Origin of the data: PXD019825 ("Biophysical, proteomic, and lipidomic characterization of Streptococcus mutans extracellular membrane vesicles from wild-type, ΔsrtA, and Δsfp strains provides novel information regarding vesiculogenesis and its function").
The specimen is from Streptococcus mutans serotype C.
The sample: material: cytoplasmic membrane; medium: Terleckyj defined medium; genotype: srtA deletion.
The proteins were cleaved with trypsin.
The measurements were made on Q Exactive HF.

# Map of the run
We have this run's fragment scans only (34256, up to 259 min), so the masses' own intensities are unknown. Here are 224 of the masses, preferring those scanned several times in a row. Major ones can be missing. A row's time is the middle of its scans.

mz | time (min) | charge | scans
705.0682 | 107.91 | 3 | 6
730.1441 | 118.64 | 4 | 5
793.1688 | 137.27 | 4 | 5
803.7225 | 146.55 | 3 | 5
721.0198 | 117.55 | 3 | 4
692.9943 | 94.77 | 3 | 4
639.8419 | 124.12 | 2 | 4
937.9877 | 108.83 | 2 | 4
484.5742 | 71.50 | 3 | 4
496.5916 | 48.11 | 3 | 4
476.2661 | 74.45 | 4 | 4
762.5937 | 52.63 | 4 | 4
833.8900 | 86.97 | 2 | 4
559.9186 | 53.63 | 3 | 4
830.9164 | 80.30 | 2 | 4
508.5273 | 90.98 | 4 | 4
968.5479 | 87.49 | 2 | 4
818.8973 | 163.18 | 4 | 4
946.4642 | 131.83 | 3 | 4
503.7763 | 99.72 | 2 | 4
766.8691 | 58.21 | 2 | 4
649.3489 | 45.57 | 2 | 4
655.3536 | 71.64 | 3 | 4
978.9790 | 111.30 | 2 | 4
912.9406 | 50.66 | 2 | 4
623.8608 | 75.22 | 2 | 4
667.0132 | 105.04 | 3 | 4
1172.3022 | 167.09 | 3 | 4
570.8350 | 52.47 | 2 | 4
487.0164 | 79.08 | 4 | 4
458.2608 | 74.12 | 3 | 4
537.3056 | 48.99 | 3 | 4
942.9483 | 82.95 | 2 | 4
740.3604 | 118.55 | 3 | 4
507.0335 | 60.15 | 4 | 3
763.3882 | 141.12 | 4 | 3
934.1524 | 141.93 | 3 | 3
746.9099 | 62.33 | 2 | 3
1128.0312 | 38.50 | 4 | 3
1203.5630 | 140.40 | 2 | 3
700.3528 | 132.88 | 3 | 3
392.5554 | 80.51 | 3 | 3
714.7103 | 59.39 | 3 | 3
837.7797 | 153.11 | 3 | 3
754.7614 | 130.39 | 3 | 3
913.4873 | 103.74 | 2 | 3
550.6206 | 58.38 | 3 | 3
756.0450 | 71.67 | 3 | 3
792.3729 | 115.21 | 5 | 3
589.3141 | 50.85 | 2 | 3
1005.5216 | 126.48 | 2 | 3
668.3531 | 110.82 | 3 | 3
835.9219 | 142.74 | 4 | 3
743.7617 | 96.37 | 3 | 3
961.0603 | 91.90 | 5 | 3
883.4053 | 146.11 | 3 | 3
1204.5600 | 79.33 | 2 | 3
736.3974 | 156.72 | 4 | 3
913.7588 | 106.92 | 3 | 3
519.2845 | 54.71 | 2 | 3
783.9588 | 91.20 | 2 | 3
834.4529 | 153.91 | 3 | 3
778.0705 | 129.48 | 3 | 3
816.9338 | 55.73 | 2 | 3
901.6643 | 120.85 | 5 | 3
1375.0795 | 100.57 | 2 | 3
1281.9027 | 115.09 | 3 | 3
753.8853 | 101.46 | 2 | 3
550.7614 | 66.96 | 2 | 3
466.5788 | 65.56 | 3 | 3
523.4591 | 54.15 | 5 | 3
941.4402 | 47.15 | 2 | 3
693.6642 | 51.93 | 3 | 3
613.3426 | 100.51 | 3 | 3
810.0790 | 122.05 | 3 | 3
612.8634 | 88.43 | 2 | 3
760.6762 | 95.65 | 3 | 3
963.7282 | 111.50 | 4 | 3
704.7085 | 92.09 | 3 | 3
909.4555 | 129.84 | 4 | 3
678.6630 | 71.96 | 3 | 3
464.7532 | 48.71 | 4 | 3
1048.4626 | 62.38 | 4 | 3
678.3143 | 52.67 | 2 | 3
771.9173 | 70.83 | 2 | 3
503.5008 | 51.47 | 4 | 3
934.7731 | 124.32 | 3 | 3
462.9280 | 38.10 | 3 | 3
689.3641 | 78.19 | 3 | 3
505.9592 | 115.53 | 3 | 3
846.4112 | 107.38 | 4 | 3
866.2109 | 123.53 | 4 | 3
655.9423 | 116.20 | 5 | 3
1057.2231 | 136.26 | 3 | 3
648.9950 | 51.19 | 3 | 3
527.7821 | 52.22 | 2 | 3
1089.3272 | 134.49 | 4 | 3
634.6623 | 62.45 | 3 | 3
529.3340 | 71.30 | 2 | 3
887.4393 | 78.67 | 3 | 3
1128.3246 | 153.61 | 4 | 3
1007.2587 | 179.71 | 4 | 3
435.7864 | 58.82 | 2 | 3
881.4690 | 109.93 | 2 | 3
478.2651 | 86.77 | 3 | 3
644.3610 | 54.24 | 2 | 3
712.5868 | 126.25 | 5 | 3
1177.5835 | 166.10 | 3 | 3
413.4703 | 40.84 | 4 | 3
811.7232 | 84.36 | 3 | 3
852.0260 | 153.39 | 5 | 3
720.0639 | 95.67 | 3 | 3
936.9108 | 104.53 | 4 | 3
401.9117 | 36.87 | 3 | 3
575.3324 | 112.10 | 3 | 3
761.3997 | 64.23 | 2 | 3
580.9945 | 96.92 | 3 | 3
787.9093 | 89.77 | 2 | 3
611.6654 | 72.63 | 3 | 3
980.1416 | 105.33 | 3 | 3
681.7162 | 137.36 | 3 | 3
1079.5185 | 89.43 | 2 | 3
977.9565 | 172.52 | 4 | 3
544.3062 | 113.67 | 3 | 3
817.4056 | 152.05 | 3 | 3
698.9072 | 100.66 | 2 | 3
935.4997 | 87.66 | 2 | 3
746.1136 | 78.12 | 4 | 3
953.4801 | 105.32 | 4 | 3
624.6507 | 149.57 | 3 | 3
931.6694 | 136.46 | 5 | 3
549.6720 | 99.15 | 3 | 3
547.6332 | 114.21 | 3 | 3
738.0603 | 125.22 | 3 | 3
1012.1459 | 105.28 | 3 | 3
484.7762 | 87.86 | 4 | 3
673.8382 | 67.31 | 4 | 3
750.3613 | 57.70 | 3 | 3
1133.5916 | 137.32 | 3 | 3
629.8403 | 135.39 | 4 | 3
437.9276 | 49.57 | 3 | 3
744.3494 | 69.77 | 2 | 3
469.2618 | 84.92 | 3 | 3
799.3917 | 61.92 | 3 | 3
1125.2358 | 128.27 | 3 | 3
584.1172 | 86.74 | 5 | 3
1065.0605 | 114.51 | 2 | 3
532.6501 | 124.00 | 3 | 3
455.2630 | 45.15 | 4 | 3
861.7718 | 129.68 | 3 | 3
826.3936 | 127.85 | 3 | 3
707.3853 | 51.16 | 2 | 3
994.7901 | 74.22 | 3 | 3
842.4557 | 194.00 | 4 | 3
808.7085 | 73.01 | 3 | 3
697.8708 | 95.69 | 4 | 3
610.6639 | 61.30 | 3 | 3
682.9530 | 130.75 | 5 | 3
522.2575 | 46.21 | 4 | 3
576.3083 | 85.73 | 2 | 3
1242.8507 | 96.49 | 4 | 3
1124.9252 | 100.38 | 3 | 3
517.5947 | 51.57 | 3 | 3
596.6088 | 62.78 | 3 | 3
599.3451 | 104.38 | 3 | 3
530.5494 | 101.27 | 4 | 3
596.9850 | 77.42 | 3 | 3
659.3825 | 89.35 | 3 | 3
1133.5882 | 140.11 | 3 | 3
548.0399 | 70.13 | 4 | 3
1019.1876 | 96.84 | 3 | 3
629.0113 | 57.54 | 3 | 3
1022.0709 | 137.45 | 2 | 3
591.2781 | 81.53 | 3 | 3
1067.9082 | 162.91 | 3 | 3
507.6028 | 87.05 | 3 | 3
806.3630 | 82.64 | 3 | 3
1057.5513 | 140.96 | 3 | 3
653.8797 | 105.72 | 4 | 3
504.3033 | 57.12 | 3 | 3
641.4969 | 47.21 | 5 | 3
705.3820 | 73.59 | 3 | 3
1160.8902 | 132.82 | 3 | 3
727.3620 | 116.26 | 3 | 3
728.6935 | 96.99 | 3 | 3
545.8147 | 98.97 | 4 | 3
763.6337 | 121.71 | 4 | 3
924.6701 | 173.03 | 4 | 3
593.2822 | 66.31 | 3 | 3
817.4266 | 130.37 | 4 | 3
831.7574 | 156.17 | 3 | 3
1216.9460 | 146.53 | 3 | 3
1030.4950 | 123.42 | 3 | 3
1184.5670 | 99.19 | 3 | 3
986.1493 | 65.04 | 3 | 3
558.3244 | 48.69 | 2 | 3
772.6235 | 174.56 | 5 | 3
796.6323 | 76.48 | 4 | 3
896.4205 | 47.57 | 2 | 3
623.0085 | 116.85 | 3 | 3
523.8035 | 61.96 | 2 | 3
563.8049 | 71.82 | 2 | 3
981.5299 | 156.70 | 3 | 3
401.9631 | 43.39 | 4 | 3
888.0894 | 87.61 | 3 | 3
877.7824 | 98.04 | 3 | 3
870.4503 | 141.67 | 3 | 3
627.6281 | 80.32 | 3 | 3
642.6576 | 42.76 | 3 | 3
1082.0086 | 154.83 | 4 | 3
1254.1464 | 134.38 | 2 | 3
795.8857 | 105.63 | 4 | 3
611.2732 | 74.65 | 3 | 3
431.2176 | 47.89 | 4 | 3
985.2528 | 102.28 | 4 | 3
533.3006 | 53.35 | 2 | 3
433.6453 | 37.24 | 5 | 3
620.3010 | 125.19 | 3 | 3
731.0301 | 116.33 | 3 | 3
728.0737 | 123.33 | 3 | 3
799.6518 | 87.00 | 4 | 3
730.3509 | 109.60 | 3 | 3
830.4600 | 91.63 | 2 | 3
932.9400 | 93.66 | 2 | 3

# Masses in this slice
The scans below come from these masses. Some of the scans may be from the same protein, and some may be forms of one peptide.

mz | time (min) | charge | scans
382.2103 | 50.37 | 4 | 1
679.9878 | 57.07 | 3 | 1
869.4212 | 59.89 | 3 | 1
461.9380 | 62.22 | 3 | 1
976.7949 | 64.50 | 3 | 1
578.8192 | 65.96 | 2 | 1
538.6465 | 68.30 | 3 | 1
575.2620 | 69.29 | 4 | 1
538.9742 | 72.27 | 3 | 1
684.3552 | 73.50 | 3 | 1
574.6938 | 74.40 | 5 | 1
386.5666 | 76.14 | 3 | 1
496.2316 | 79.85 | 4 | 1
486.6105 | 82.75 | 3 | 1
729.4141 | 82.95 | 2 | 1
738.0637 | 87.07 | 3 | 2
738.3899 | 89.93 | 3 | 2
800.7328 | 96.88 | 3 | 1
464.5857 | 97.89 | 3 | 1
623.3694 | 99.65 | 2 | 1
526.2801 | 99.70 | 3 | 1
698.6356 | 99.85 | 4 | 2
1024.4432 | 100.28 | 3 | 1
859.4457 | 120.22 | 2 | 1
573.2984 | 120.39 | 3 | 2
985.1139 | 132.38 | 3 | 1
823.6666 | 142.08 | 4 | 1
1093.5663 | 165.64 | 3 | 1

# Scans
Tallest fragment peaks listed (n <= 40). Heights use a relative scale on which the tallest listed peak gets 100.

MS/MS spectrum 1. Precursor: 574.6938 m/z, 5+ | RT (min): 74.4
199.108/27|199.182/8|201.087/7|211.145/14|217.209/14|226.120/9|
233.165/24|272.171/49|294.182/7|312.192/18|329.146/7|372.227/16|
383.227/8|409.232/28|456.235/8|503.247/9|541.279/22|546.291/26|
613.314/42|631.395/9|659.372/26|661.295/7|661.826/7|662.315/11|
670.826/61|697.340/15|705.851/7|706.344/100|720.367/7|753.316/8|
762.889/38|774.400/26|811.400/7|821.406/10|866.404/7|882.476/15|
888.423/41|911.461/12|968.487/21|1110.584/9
Peak identities: no assignments
Peptide call: none found

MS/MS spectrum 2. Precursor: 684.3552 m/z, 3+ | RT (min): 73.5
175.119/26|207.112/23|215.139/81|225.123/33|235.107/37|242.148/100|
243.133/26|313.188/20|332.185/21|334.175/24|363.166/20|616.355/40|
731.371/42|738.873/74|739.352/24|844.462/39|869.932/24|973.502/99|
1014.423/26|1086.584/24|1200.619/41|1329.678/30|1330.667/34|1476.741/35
Peak identities: y1 +R (175.119), y6 (616.355), y7 +D (731.371), y8 +I (844.462), y9 +E (973.502), y10 +L (1086.584), y11 +N (1200.619), y12 +E (1329.678), y13 +F (1476.741), y13++ (738.873), y15++ +YV (869.932), b2 +LQ (242.148), b3 +A (313.188), b2-NH3 (225.123), internal AY-CO (207.112), internal LE-CO (215.139), internal AY (235.107), internal LE (243.133), internal AYV (334.175), internal QAY (363.166)
Peptide call: LQAYVFENLEIDKNGAAR
Estimated probability: 0.99
Source protein: Probable bifunctional oligoribonuclease and PAP phosphatase NrnA (nrnA, Q8DTN6)

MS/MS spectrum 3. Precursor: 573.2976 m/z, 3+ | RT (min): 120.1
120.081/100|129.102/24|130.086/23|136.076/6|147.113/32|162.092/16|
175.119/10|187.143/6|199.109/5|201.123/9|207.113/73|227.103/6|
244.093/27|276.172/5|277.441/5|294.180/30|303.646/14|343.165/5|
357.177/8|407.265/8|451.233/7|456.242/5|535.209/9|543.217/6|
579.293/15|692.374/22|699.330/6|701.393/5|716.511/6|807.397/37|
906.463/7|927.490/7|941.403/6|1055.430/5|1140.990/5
Peak identities: y1 +R (175.119), y3 +FE (451.233), y4 +Q (579.293), y5 +I (692.374), y6 +D (807.397), y7 +V (906.463), b2 +DQ (244.093), b3 +L (357.177), b6 +LND (699.330), imm(F) (120.081)
Peptide call: DQLLNDLVDIQFER
Estimated probability: 0.99
Source protein: UvrABC system protein B (uvrB, Q8CWX7)

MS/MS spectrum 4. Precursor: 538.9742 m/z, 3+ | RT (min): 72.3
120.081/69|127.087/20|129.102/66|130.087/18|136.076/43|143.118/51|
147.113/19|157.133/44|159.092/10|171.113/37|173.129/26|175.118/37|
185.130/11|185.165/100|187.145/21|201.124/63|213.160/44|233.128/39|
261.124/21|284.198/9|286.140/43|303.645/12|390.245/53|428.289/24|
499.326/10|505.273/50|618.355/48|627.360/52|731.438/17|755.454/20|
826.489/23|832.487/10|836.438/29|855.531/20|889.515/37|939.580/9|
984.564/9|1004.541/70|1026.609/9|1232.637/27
Peak identities: y1 +R (175.118), y3 +SK (390.245), y4 +N(deam) (505.273), y5 +L (618.355), y6 +L (731.438), y7 +T (832.487), y8 +G (889.515), y9 +D (1004.541), y11 +DI (1232.637), b2 +LV (213.160), b3 +A (284.198), a2 (185.165), internal AVD (286.140)
Peptide call: LVAVDIDGTLLN(deam)SKR
Estimated probability: 0.99
Source protein: Sugar-phosphatase (SMU_718c, Q8DV06)

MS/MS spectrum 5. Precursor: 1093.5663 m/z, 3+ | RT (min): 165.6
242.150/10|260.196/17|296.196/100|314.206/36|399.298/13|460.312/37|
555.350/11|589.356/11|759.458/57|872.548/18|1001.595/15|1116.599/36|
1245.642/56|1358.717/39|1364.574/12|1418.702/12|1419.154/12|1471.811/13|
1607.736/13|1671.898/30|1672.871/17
Peak identities: y2 +LK (260.196), y4 +TV (460.312), y5 +E (589.356), y7 +GL (759.458), y8 +I (872.548), y9 +E (1001.595), y10 +D (1116.599), y11 +E (1245.642), y12 +L (1358.717), y13 +I (1471.811), y15 +AE (1671.898), b3 +VTL (314.206), b5 +LQ (555.350), b3-H2O (296.196), internal LQ (242.150)
Peptide call: VTLLQNTDEDIHEVAEILEDEIGLETVLK
Estimated probability: 0.90
Source protein: CRM domain-containing protein (SMU_1800c, Q8DSI5)

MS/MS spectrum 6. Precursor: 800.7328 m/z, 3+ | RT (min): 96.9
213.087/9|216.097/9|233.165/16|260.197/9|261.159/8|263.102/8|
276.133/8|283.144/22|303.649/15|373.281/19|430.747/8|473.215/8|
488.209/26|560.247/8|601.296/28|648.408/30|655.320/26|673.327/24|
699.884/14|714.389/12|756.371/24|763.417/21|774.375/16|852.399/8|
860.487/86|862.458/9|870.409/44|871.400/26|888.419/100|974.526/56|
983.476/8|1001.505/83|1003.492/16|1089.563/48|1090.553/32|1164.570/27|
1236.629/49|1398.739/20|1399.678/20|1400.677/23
Peak identities: y2 +IK (260.197), y3 +L (373.281), y5 +FQ (648.408), y7 +PD (860.487), y7++ (430.747), y8 +N (974.526), y9 +D (1089.563), y10 +F (1236.629), y11 +Y (1399.678), b4 (473.215), b5 +S (560.247), b6 +I (673.327), b7 +T (774.375), b8 +N (888.419), b9 +I (1001.505), b10 +Y (1164.570), b6-H2O (655.320), b7-H2O (756.371), b8-H2O (870.409), b8-NH3 (871.400), internal PD (213.087), internal TN (216.097), internal FD (263.102), internal FQ (276.133), internal PDFQL (601.296), y11 M+1 (1400.677)
Peptide call: FTHSSITNIYFDNPDFQLIK
Estimated probability: 0.99
Source protein: VTC domain-containing protein (SMU_1945, Q8DS84)

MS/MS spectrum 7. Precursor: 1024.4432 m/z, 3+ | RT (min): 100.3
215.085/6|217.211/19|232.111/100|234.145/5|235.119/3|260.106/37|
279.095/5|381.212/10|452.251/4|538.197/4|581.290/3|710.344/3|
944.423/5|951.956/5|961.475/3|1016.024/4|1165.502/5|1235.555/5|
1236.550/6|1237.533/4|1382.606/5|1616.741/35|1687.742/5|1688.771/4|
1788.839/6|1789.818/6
Peak identities: y2 +SK (234.145), y3 +F (381.212), y4 +A (452.251), y5 +E (581.290), y6 +E (710.344), y8 +AY (944.423), y10 +YQ (1235.555), y11 +F (1382.606), y13 +PH (1616.741), y15 +TA (1788.839), b2 +C(cam)V (260.106), b4 +YD (538.197), a2 (232.111), internal PH (235.119), internal YD (279.095), y10 M+1 (1236.550)
Peptide call: C(cam)VYDSGQDMNITAPHFYQAYEEAFSK
Estimated probability: 0.99
Source protein: 2-dehydropantoate 2-reductase (IGS65_006385, A0AAX1K1A5)

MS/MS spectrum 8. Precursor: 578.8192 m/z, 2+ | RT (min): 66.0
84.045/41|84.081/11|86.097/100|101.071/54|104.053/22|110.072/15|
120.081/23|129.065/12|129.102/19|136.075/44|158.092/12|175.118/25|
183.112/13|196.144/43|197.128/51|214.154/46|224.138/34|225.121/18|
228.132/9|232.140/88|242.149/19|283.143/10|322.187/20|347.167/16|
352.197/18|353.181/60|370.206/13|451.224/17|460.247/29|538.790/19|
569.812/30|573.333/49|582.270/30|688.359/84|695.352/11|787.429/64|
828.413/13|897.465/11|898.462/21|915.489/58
Peak identities: y1 +R (175.118), y2 +G (232.140), y3 +D (347.167), y4 +L (460.247), y5 +L (573.333), y6 +D (688.359), y7 +V (787.429), y8 +Q (915.489), b2 +QL (242.149), b3 +Q (370.206), y1-NH3 (158.092), y8-NH3 (898.462), b2-H2O (224.138), b2-NH3 (225.121), b3-H2O (352.197), b3-NH3 (353.181), a1 (101.071), a2 (214.154), prec-H2O++ (569.812), internal QV (228.132), imm(Q-NH3) (84.045), imm(L/I) (86.097)
Peptide call: QLQVDLLDGR
Estimated probability: 0.99
Source protein: 2-dehydropantoate 2-reductase (IGS65_006385, A0AAX1K1A5)

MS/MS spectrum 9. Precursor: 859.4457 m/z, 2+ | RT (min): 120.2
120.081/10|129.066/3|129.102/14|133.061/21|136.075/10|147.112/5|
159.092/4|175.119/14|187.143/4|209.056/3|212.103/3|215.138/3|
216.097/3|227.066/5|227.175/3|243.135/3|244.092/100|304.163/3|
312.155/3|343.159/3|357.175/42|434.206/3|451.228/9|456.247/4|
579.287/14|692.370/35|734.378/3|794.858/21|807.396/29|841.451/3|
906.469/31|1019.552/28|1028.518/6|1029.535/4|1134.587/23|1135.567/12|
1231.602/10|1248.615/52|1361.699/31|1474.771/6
Same neutral mass as scan 3, at another charge and at about the same time. The peaks in common include that scan's b2, b3, y1, y3, y4, y5, y6 and y7.
Peak identities: y1 +R (175.119), y2 +E (304.163), y3 +F (451.228), y4 +Q (579.287), y5 +I (692.370), y6 +D (807.396), y7 +V (906.469), y8 +L (1019.552), y9 +D (1134.587), y10 +N (1248.615), y11 +L (1361.699), y12 +L (1474.771), b2 +DQ (244.092), b3 +L (357.175), y3-NH3 (434.206), y10-NH3 (1231.602), b2-NH3 (227.066), a2 (216.097), internal LL (227.175), internal LND (343.159), internal LLND (456.247), imm(F) (120.081)
Peptide call: DQLLNDLVDIQFER
Estimated probability: 0.99
Source protein: UvrABC system protein B (uvrB, Q8CWX7)

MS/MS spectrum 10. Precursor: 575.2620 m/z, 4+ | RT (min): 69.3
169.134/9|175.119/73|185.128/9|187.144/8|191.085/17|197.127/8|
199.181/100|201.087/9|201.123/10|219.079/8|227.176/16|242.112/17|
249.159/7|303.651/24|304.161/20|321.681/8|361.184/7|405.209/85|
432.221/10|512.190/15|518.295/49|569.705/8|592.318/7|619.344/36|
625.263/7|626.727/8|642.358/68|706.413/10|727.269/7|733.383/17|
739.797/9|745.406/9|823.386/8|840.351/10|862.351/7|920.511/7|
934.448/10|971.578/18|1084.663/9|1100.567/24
Peak identities: no assignments
Peptide call: unassigned

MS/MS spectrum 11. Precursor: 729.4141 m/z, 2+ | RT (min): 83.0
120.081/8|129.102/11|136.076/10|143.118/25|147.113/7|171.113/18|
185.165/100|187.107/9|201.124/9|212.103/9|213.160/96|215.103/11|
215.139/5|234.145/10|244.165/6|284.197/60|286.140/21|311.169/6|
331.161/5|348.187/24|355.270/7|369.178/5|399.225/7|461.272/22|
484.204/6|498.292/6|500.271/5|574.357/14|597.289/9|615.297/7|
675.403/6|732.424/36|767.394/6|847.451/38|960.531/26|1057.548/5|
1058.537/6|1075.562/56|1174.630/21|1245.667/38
Against scan 4, this peptide measures about 157.09 Da lighter. The peaks in common include scan 4's b2 and b3. Moved by the same mass: that scan's y4 to 348.187 (y3 here), y5 to 461.272 (y4 here), y6 to 574.357 (y5 here), y7 to 675.403 (y6 here), y8 to 732.424 (y7 here).
Peak identities: y1 +K (147.113), y2 +S (234.145), y3 +N (348.187), y4 +L (461.272), y5 +L (574.357), y6 +T (675.403), y7 +G (732.424), y8 +D (847.451), y9 +I (960.531), y10 +D (1075.562), y11 +V (1174.630), y12 +A (1245.667), b2 +LV (213.160), b3 +A (284.197), b5 +VD (498.292), y1-H2O (129.102), y3-NH3 (331.161), y10-H2O (1057.548), y10-NH3 (1058.537), a2 (185.165), internal VA-CO (143.118), internal VA (171.113), internal VD-CO (187.107), internal VD (215.103), internal TL (215.139), internal AVD (286.140), internal AVDI (399.225)
Peptide call: LVAVDIDGTLLNSK
Estimated probability: 0.99
Source protein: Sugar-phosphatase (SMU_718c, Q8DV06)

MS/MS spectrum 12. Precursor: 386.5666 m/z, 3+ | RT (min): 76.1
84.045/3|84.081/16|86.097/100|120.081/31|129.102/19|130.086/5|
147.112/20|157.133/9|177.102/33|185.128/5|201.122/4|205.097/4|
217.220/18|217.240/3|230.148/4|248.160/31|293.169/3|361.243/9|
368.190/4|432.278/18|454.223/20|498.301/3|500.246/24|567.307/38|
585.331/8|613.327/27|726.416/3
Peak identities: y1 +K (147.112), y2 +T (248.160), y3 +I (361.243), y4 +A (432.278), b4 (500.246), b5 +L (613.327), b6 +I (726.416), y1-H2O (129.102), y1-NH3 (130.086), y2-H2O (230.148), b3-NH3 (368.190), a2 (201.122), a5 (585.331), internal IA-CO (157.133), internal IA (185.128), internal IRDL (498.301), imm(K-NH3) (84.081), imm(L/I) (86.097)
Peptide call: DIRDLIAITK
Estimated probability: 0.99
Source protein: UvrABC system protein B (uvrB, Q8CWX7)

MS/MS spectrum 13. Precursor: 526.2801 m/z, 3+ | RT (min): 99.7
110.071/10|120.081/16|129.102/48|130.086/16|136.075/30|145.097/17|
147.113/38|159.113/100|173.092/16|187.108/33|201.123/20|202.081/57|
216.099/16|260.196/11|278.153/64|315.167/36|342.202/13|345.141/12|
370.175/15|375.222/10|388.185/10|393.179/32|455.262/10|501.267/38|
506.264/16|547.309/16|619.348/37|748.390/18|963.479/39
Peak identities: y1 +K (147.113), y2 +M (278.153), y3 +D (393.179), y4 +L (506.264), y5 +L (619.348), y6 +E (748.390), y8 +SQ (963.479), b2 +SV (187.108), b4 +SN (388.185), b5 +L (501.267), y1-H2O (129.102), y1-NH3 (130.086), b4-H2O (370.175), a2 (159.113), internal IS (201.123), internal SN (202.081), internal SQ (216.099), internal SNL (315.167), internal LLD (342.202), internal SQE (345.141)
Peptide call: SVSNLISQELLDMK
Estimated probability: 0.99
Source protein: ORF2 protein (ORF2, P95775)

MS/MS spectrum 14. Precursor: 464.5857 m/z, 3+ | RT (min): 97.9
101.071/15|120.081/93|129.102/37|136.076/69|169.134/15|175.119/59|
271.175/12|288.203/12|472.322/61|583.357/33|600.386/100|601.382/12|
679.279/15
Peak identities: y1 +R (175.119), y2 +L (288.203), y4 +AI (472.322), y5 +Q (600.386), b5 (679.279), y2-NH3 (271.175), y5-NH3 (583.357), imm(Q) (101.071), imm(Y) (136.076)
Peptide call: TNWNYIQAILR
Estimated probability: 0.99
Source protein: ORF2 protein (ORF2, P95775)

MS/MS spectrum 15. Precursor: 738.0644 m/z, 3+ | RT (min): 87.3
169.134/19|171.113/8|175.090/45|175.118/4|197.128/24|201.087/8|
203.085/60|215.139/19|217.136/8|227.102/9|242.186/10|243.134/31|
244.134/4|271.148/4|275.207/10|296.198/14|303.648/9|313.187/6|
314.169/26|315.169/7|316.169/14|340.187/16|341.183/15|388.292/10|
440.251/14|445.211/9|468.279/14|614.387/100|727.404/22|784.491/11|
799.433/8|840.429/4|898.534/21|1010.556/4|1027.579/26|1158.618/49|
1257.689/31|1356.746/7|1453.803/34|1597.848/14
Peak identities: y2 +KK (275.207), y3 +L (388.292), y5 +PE (614.387), y7 +GI (784.491), y8 +N (898.534), y9 +E (1027.579), y10 +M (1158.618), y11 +V (1257.689), y12 +V (1356.746), y13 +P (1453.803), y13++ (727.404), y15 +GS (1597.848), y15++ (799.433), b2 +AM (203.085), b3 +L (316.169), b4 +E (445.211), y9-NH3 (1010.556), a2 (175.090), internal PV-CO (169.134), internal AV (171.113), internal PV (197.128), internal EA (201.087), internal LE-CO (215.139), internal PE (227.102), internal LK (242.186), internal LE (243.134), internal PVV (296.198), internal LEA (314.169), internal IPE (340.187), internal VGSP (341.183), internal PELK (468.279)
Peptide call: AMLEAVGSPVVMENGIPELKK
Estimated probability: 0.99
Source protein: Sugar-phosphatase (SMU_718c, Q8DV06)

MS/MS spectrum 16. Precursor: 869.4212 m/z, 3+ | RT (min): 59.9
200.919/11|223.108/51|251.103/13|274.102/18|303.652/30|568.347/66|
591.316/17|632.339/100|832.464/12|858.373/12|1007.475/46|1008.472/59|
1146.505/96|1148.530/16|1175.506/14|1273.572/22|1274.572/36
Peak identities: no assignments
Peptide call: not identified

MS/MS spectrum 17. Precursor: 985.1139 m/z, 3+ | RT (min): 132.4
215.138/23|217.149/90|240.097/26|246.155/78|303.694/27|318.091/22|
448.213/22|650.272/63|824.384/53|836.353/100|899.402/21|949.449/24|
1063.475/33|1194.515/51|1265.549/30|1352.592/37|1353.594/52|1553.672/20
Peak identities: y2 +AR (246.155), y4 +SD (448.213), y6 +SD (650.272), y7 +W (836.353), y9 +NL (1063.475), y10 +M (1194.515), y11 +A (1265.549), y12 +S (1352.592), b8 (824.384), b2-H2O (240.097), internal SDD (318.091), y12 M+1 (1353.594)
Peptide call: EQANPANVTVSDDFLSAMNLWSDSDAR
Estimated probability: 0.90
Source protein: ORF2 protein (ORF2, P95775)

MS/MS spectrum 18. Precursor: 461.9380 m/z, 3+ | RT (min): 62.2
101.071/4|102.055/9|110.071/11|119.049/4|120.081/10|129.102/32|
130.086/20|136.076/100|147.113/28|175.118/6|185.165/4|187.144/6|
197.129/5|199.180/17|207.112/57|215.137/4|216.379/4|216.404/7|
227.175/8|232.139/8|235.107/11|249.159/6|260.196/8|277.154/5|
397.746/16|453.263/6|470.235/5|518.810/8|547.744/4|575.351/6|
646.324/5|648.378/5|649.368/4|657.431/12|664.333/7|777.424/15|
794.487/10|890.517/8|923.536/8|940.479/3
Peak identities: y1 +K (147.113), y2 +I (260.196), y3++ +L (187.144), y6 +GVQ (657.431), y7 +H (794.487), y7++ (397.746), y8 +E (923.536), y9++ +L (518.810), y10++ +L (575.351), b2 +AY (235.107), y1-H2O (129.102), y1-NH3 (130.086), y8-H2O++ (453.263), a2 (207.112), internal LL-CO (199.180), internal LL (227.175), internal YL-CO (249.159), internal YL (277.154), imm(Q) (101.071), imm(E) (102.055), imm(H) (110.071), imm(Y) (136.076)
Peptide call: AYLLEHGVQLIK
Estimated probability: 0.99
Source protein: Adapter protein MecA (mecA, Q8DW33)

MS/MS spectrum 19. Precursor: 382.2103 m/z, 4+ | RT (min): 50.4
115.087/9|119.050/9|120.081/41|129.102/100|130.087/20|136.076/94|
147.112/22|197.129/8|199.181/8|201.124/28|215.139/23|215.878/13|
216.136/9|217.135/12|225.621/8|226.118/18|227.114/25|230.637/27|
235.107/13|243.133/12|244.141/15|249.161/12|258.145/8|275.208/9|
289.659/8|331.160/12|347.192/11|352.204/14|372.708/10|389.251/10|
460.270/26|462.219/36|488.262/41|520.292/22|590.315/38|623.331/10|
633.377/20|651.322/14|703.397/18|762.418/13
Peak identities: y1 +K (147.112), y2 +K (275.208), y3 +N (389.251), y4 +M (520.292), y5 +I (633.377), y6 +E (762.418), b2 +SR (244.141), b4 +PF (488.262), b5 +Y (651.322), y1-H2O (129.102), y1-NH3 (130.087), y6-H2O++ (372.708), b2-NH3 (227.114), a4 (460.270), a5 (623.331), internal LE-CO (215.139), internal LE (243.133), imm(F) (120.081), imm(Y) (136.076)
Peptide call: SRPFYLEIMNKK
Estimated probability: 0.99
Source protein: Sugar-phosphatase (SMU_718c, Q8DV06)
Likely co-fragmented peptide: SKDFDDIIKDAEK, 4+, precursor 381.69. Ions: b2 (216.136), b3 (331.160), y3 (347.192), y4 (462.219), y5 (590.315), y6 (703.397)

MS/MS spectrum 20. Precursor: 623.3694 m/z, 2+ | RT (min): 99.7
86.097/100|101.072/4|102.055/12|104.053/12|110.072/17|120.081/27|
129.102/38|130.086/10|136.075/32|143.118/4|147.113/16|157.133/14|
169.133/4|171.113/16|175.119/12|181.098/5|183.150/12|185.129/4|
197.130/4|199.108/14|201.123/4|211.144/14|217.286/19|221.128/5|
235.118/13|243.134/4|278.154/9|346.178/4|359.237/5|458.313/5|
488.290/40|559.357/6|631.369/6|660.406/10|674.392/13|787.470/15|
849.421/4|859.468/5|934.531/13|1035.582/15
Peak identities: y1 +K (147.113), y2 +M (278.154), y4 +PL (488.290), y6 +SV (674.392), y7 +L (787.470), y8 +F (934.531), y9 +T (1035.582), b2 +IP (211.144), y1-H2O (129.102), y1-NH3 (130.086), a2 (183.150), internal VP-CO (169.133), internal PT-CO (171.113), internal PT-H2O (181.098), internal VP (197.130), internal PT (199.108), internal LS (201.123), internal PTF (346.178), imm(L/I) (86.097), imm(M) (104.053), imm(F) (120.081)
Peptide call: IPTFLSVPLMK
Estimated probability: 0.99
Source protein: 2-dehydropantoate 2-reductase (IGS65_006385, A0AAX1K1A5)

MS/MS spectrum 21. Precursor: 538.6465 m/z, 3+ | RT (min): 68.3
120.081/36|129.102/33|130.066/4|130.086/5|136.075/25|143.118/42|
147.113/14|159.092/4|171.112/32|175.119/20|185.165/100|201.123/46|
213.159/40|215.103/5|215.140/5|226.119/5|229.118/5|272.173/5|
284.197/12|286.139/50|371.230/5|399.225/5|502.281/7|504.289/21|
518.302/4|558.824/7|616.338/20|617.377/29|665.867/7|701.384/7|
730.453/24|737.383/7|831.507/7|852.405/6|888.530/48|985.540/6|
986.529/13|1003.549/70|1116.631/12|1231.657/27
Compared with scan 4, the neutral mass is about 0.98 Da lighter. Recurring here: that scan's b2, b3 and y1. Shifted by that mass: scan 4's y4 to 504.289, y5 to 617.377, y6 to 730.453, y7 to 831.507, y8 to 888.530.
Peak identities: y1 +R (175.119), y4 +NSK (504.289), y5 +L (617.377), y6 +L (730.453), y7 +T (831.507), y8 +G (888.530), y9 +D (1003.549), y9++ (502.281), y10 +I (1116.631), y10++ (558.824), y11 +D (1231.657), y11++ (616.338), y12++ +V (665.867), y13++ +A (701.384), b2 +LV (213.159), b3 +A (284.197), y9-H2O (985.540), y9-NH3 (986.529), a2 (185.165), internal VA-CO (143.118), internal VA (171.112), internal DI-CO (201.123), internal VD (215.103), internal TL (215.140), internal DI (229.118), internal AVD (286.139), internal AVDI (399.225)
Peptide call: LVAVDIDGTLLNSKR
Estimated probability: 0.99
Source protein: Sugar-phosphatase (SMU_718c, Q8DV06)

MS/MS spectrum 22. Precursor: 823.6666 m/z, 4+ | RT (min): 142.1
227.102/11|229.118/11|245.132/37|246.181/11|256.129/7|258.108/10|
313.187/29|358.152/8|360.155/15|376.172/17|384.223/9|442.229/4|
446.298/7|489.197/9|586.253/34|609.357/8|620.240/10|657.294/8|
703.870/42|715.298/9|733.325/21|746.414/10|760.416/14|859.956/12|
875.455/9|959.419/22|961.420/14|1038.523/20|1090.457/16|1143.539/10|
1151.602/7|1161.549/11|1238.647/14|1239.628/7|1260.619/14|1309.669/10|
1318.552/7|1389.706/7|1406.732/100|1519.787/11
Peak identities: y2 +VK (246.181), y4 +TV (446.298), y5 +Y (609.357), y6 +H (746.414), y7 +E (875.455), y8 +Y (1038.523), y9 +L (1151.602), y10 +S (1238.647), y11 +A (1309.669), y12 +P (1406.732), y12++ (703.870), y13 +L (1519.787), y13++ (760.416), y15++ +AQ (859.956), b2 +IM (245.132), b3 +M (376.172), b6 +IDE (733.325), b8 +PE (959.419), b9 +M (1090.457), b11 +LD (1318.552), y12-NH3 (1389.706), internal EP (227.102), internal ID (229.118), internal PAS (256.129), internal DAA (258.108), internal IAQ (313.187), internal MID (360.155), internal AIAQ (384.223), internal MIDE (489.197), internal PEMLD (586.253), internal PEMLDA (657.294)
Peptide call: IMMIDEPEMLDAAIAQLPASLYEHYTVVK
Estimated probability: 0.99
Source protein: Sugar-phosphatase (SMU_718c, Q8DV06)

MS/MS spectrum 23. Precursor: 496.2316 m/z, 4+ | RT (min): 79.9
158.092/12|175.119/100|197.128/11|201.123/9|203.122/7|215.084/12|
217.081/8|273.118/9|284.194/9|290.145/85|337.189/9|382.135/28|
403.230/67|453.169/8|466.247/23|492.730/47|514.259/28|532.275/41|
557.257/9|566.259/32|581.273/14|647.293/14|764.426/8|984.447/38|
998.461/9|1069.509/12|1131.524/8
Peak identities: y1 +R (175.119), y2 +D (290.145), y3 +I (403.230), y4 +E (532.275), y5 +D (647.293), y8 +FFG (998.461), b3 +DEH (382.135), b4 +A (453.169), b8 (984.447), b8++ (492.730), b9 +F (1131.524), b9++ (566.259), y1-NH3 (158.092), y2-NH3 (273.118), y4-H2O (514.259), b9-H2O++ (557.257), a2 (217.081)
Peptide call: DEHAFRVEFFGDEIDR
Estimated probability: 0.99
Source protein: UvrABC system protein B (uvrB, Q8CWX7)

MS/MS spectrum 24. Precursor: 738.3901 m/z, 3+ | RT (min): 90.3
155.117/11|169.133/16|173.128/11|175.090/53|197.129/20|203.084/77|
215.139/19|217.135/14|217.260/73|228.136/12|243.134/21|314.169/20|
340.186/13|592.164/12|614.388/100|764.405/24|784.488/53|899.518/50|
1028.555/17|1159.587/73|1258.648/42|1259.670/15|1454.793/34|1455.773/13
Relative to scan 15, this peptide measures about 0.98 Da heavier. Recurring here: that scan's b2, y5 and y7. Moved by the same mass: scan 15's y8 to 899.518, y9 to 1028.555, y10 to 1159.587, y11 to 1258.648, y13 to 1454.793.
Peak identities: y5 (614.388), y7 +GI (784.488), y8 +N(deam) (899.518), y9 +E (1028.555), y10 +M (1159.587), y11 +V (1258.648), y13 +PV (1454.793), b2 +AM (203.084), a2 (175.090), internal PV-CO (169.133), internal PV (197.129), internal LE-CO (215.139), internal LE (243.134), internal LEA (314.169), internal IPE (340.186)
Peptide call: AMLEAVGSPVVMEN(deam)GIPELKK
Estimated probability: 0.90
Source protein: Sugar-phosphatase (SMU_718c, Q8DV06)

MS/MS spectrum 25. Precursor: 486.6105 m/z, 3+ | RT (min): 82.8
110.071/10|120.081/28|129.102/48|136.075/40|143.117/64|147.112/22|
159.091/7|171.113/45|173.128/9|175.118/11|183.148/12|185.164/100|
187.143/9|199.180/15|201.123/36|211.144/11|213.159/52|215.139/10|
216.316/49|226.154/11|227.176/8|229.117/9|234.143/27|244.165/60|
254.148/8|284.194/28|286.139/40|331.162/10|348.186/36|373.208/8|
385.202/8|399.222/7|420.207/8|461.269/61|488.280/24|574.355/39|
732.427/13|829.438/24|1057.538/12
The same neutral mass as scan 11, in a different charge state and at about the same time. Recurring here: that scan's b2, b3, y1, y2, y3, y4, y5 and y7.
Peak identities: y1 +K (147.112), y2 +S (234.143), y3 +N (348.186), y4 +L (461.269), y5 +L (574.355), y7 +GT (732.427), b2 +LV (213.159), b3 +A (284.194), y1-H2O (129.102), y3-NH3 (331.162), y8-H2O (829.438), y10-H2O (1057.538), a2 (185.164), internal VA-CO (143.117), internal VA (171.113), internal TL-CO (187.143), internal LL-CO (199.180), internal DI-CO (201.123), internal TL (215.139), internal LL (227.176), internal DI (229.117), internal AVD (286.139), internal AVDI (399.222)
Peptide call: LVAVDIDGTLLNSK
Estimated probability: 0.99
Source protein: Sugar-phosphatase (SMU_718c, Q8DV06)

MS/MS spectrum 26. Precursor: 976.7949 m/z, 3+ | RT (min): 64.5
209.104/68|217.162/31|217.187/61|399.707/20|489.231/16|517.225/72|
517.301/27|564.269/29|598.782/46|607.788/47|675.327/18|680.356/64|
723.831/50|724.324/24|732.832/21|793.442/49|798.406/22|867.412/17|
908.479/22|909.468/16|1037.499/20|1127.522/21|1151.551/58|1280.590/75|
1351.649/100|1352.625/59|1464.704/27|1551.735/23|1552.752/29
Peak identities: y4 (517.301), y5 +Y (680.356), y6 +I (793.442), y7 +D (908.479), y8 +E (1037.499), y9 +N (1151.551), y10 +E (1280.590), y11 +A (1351.649), y12 +L (1464.704), y13 +S (1551.735), b2 +HA (209.104), b6 (517.225), b9 +PLA (798.406), b9++ (399.707), b13 (1127.522), b13++ (564.269), b14++ +S (607.788), b16++ +YS (732.832), b10-H2O (867.412), b14-H2O++ (598.782), b16-H2O++ (723.831), b16-NH3++ (724.324), a6 (489.231)
Peptide call: HAGGGHPLASGANSYSLAENEDIYQELK
Estimated probability: 0.99
Source protein: Probable bifunctional oligoribonuclease and PAP phosphatase NrnA (nrnA, Q8DTN6)

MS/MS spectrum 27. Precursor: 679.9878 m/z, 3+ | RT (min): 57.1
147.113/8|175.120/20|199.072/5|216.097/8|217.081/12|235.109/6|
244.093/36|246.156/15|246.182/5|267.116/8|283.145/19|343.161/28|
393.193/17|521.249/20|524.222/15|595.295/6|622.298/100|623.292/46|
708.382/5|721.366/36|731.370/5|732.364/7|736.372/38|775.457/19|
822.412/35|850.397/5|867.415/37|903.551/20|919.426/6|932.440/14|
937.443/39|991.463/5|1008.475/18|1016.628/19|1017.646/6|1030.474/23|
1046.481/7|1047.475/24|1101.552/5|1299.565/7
Peak identities: y1 +R (175.120), y3 +SM (393.193), y4 +Q (521.249), y5 +T (622.298), y6 +V (721.366), y7 +T (822.412), y8 +D (937.443), y9 +A (1008.475), b5 (524.222), b6 +V (623.292), b7 +I (736.372), b8 +M (867.415), b9 +Y (1030.474), y8-H2O (919.426), y9-NH3 (991.463), b8-NH3 (850.397), b12-H2O (1299.565), a6 (595.295), a7 (708.382), internal DT-H2O (199.072), internal SQ (216.097), internal DT (217.081), internal YA (235.109)
Peptide call: NSQGHVIMYADTVTQSMR
Estimated probability: 0.99
Source protein: UvrABC system protein B (uvrB, Q8CWX7)

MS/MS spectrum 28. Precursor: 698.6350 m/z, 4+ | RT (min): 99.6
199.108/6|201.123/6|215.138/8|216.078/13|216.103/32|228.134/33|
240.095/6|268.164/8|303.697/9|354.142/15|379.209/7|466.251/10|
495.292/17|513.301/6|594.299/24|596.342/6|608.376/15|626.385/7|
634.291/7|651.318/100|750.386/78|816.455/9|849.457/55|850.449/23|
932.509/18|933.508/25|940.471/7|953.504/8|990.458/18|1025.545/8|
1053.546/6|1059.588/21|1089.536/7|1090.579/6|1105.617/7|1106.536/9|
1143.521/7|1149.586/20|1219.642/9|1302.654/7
Peak identities: no assignments
Peptide call: unassigned

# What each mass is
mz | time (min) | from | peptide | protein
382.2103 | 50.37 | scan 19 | SRPFYLEIMNKK | Sugar-phosphatase (Q8DV06)
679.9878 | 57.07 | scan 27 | NSQGHVIMYADTVTQSMR | uvrB
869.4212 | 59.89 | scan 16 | unassigned | -
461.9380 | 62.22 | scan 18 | AYLLEHGVQLIK | mecA
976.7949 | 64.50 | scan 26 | HAGGGHPLASGANSYSLAENEDIYQELK | nrnA
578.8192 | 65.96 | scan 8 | QLQVDLLDGR | 2-dehydropantoate 2-reductase (A0AAX1K1A5)
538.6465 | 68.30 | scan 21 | LVAVDIDGTLLNSKR | Sugar-phosphatase (Q8DV06)
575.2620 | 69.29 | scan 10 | unassigned | -
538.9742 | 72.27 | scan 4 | LVAVDIDGTLLN(deam)SKR | Sugar-phosphatase (Q8DV06)
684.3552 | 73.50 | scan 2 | LQAYVFENLEIDKNGAAR | nrnA
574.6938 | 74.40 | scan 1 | unassigned | -
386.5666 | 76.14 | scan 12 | DIRDLIAITK | uvrB
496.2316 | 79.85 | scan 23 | DEHAFRVEFFGDEIDR | uvrB
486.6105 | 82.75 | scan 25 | LVAVDIDGTLLNSK | Sugar-phosphatase (Q8DV06)
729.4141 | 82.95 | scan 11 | LVAVDIDGTLLNSK | Sugar-phosphatase (Q8DV06)
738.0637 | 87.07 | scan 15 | AMLEAVGSPVVMENGIPELKK | Sugar-phosphatase (Q8DV06)
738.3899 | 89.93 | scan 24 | AMLEAVGSPVVMEN(deam)GIPELKK | Sugar-phosphatase (Q8DV06)
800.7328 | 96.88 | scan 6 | FTHSSITNIYFDNPDFQLIK | VTC domain-containing protein (Q8DS84)
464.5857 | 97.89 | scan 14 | TNWNYIQAILR | ORF2
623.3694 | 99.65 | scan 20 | IPTFLSVPLMK | 2-dehydropantoate 2-reductase (A0AAX1K1A5)
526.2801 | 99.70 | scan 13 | SVSNLISQELLDMK | ORF2
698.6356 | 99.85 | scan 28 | unassigned | -
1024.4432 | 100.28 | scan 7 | C(cam)VYDSGQDMNITAPHFYQAYEEAFSK | 2-dehydropantoate 2-reductase (A0AAX1K1A5)
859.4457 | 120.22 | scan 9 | DQLLNDLVDIQFER | uvrB
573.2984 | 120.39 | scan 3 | DQLLNDLVDIQFER | uvrB
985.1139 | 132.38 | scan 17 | EQANPANVTVSDDFLSAMNLWSDSDAR | ORF2
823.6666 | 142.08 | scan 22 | IMMIDEPEMLDAAIAQLPASLYEHYTVVK | Sugar-phosphatase (Q8DV06)
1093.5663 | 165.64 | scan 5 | VTLLQNTDEDIHEVAEILEDEIGLETVLK | CRM domain-containing protein (Q8DSI5)

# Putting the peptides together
- Scans 2 and 26: 2 peptides of Probable bifunctional oligoribonuclease and PAP phosphatase NrnA (nrnA, Q8DTN6). These scans cover residues 199-216 and 279-306 of its 310 residues.
- Scans 3, 9, 12, 23 and 27: 4 peptides of UvrABC system protein B (uvrB, Q8CWX7). These scans cover residues 175-188, 213-228, 549-566 and 596-605 of its 663 residues.
- Scans 4, 11, 15, 19, 21, 22, 24 and 25: 5 peptides of Sugar-phosphatase (SMU_718c, Q8DV06). These scans cover residues 5-19, 153-193 and 225-245 of its 269 residues.
- Scans 7, 8 and 20: 3 peptides of 2-dehydropantoate 2-reductase (IGS65_006385, A0AAX1K1A5). These scans cover residues 41-50, 253-263 and 291-316 of its 318 residues.
- Scans 13, 14 and 17: 3 peptides of ORF2 protein (ORF2, P95775). These scans cover residues 68-81, 174-184 and 205-231 of its 231 residues.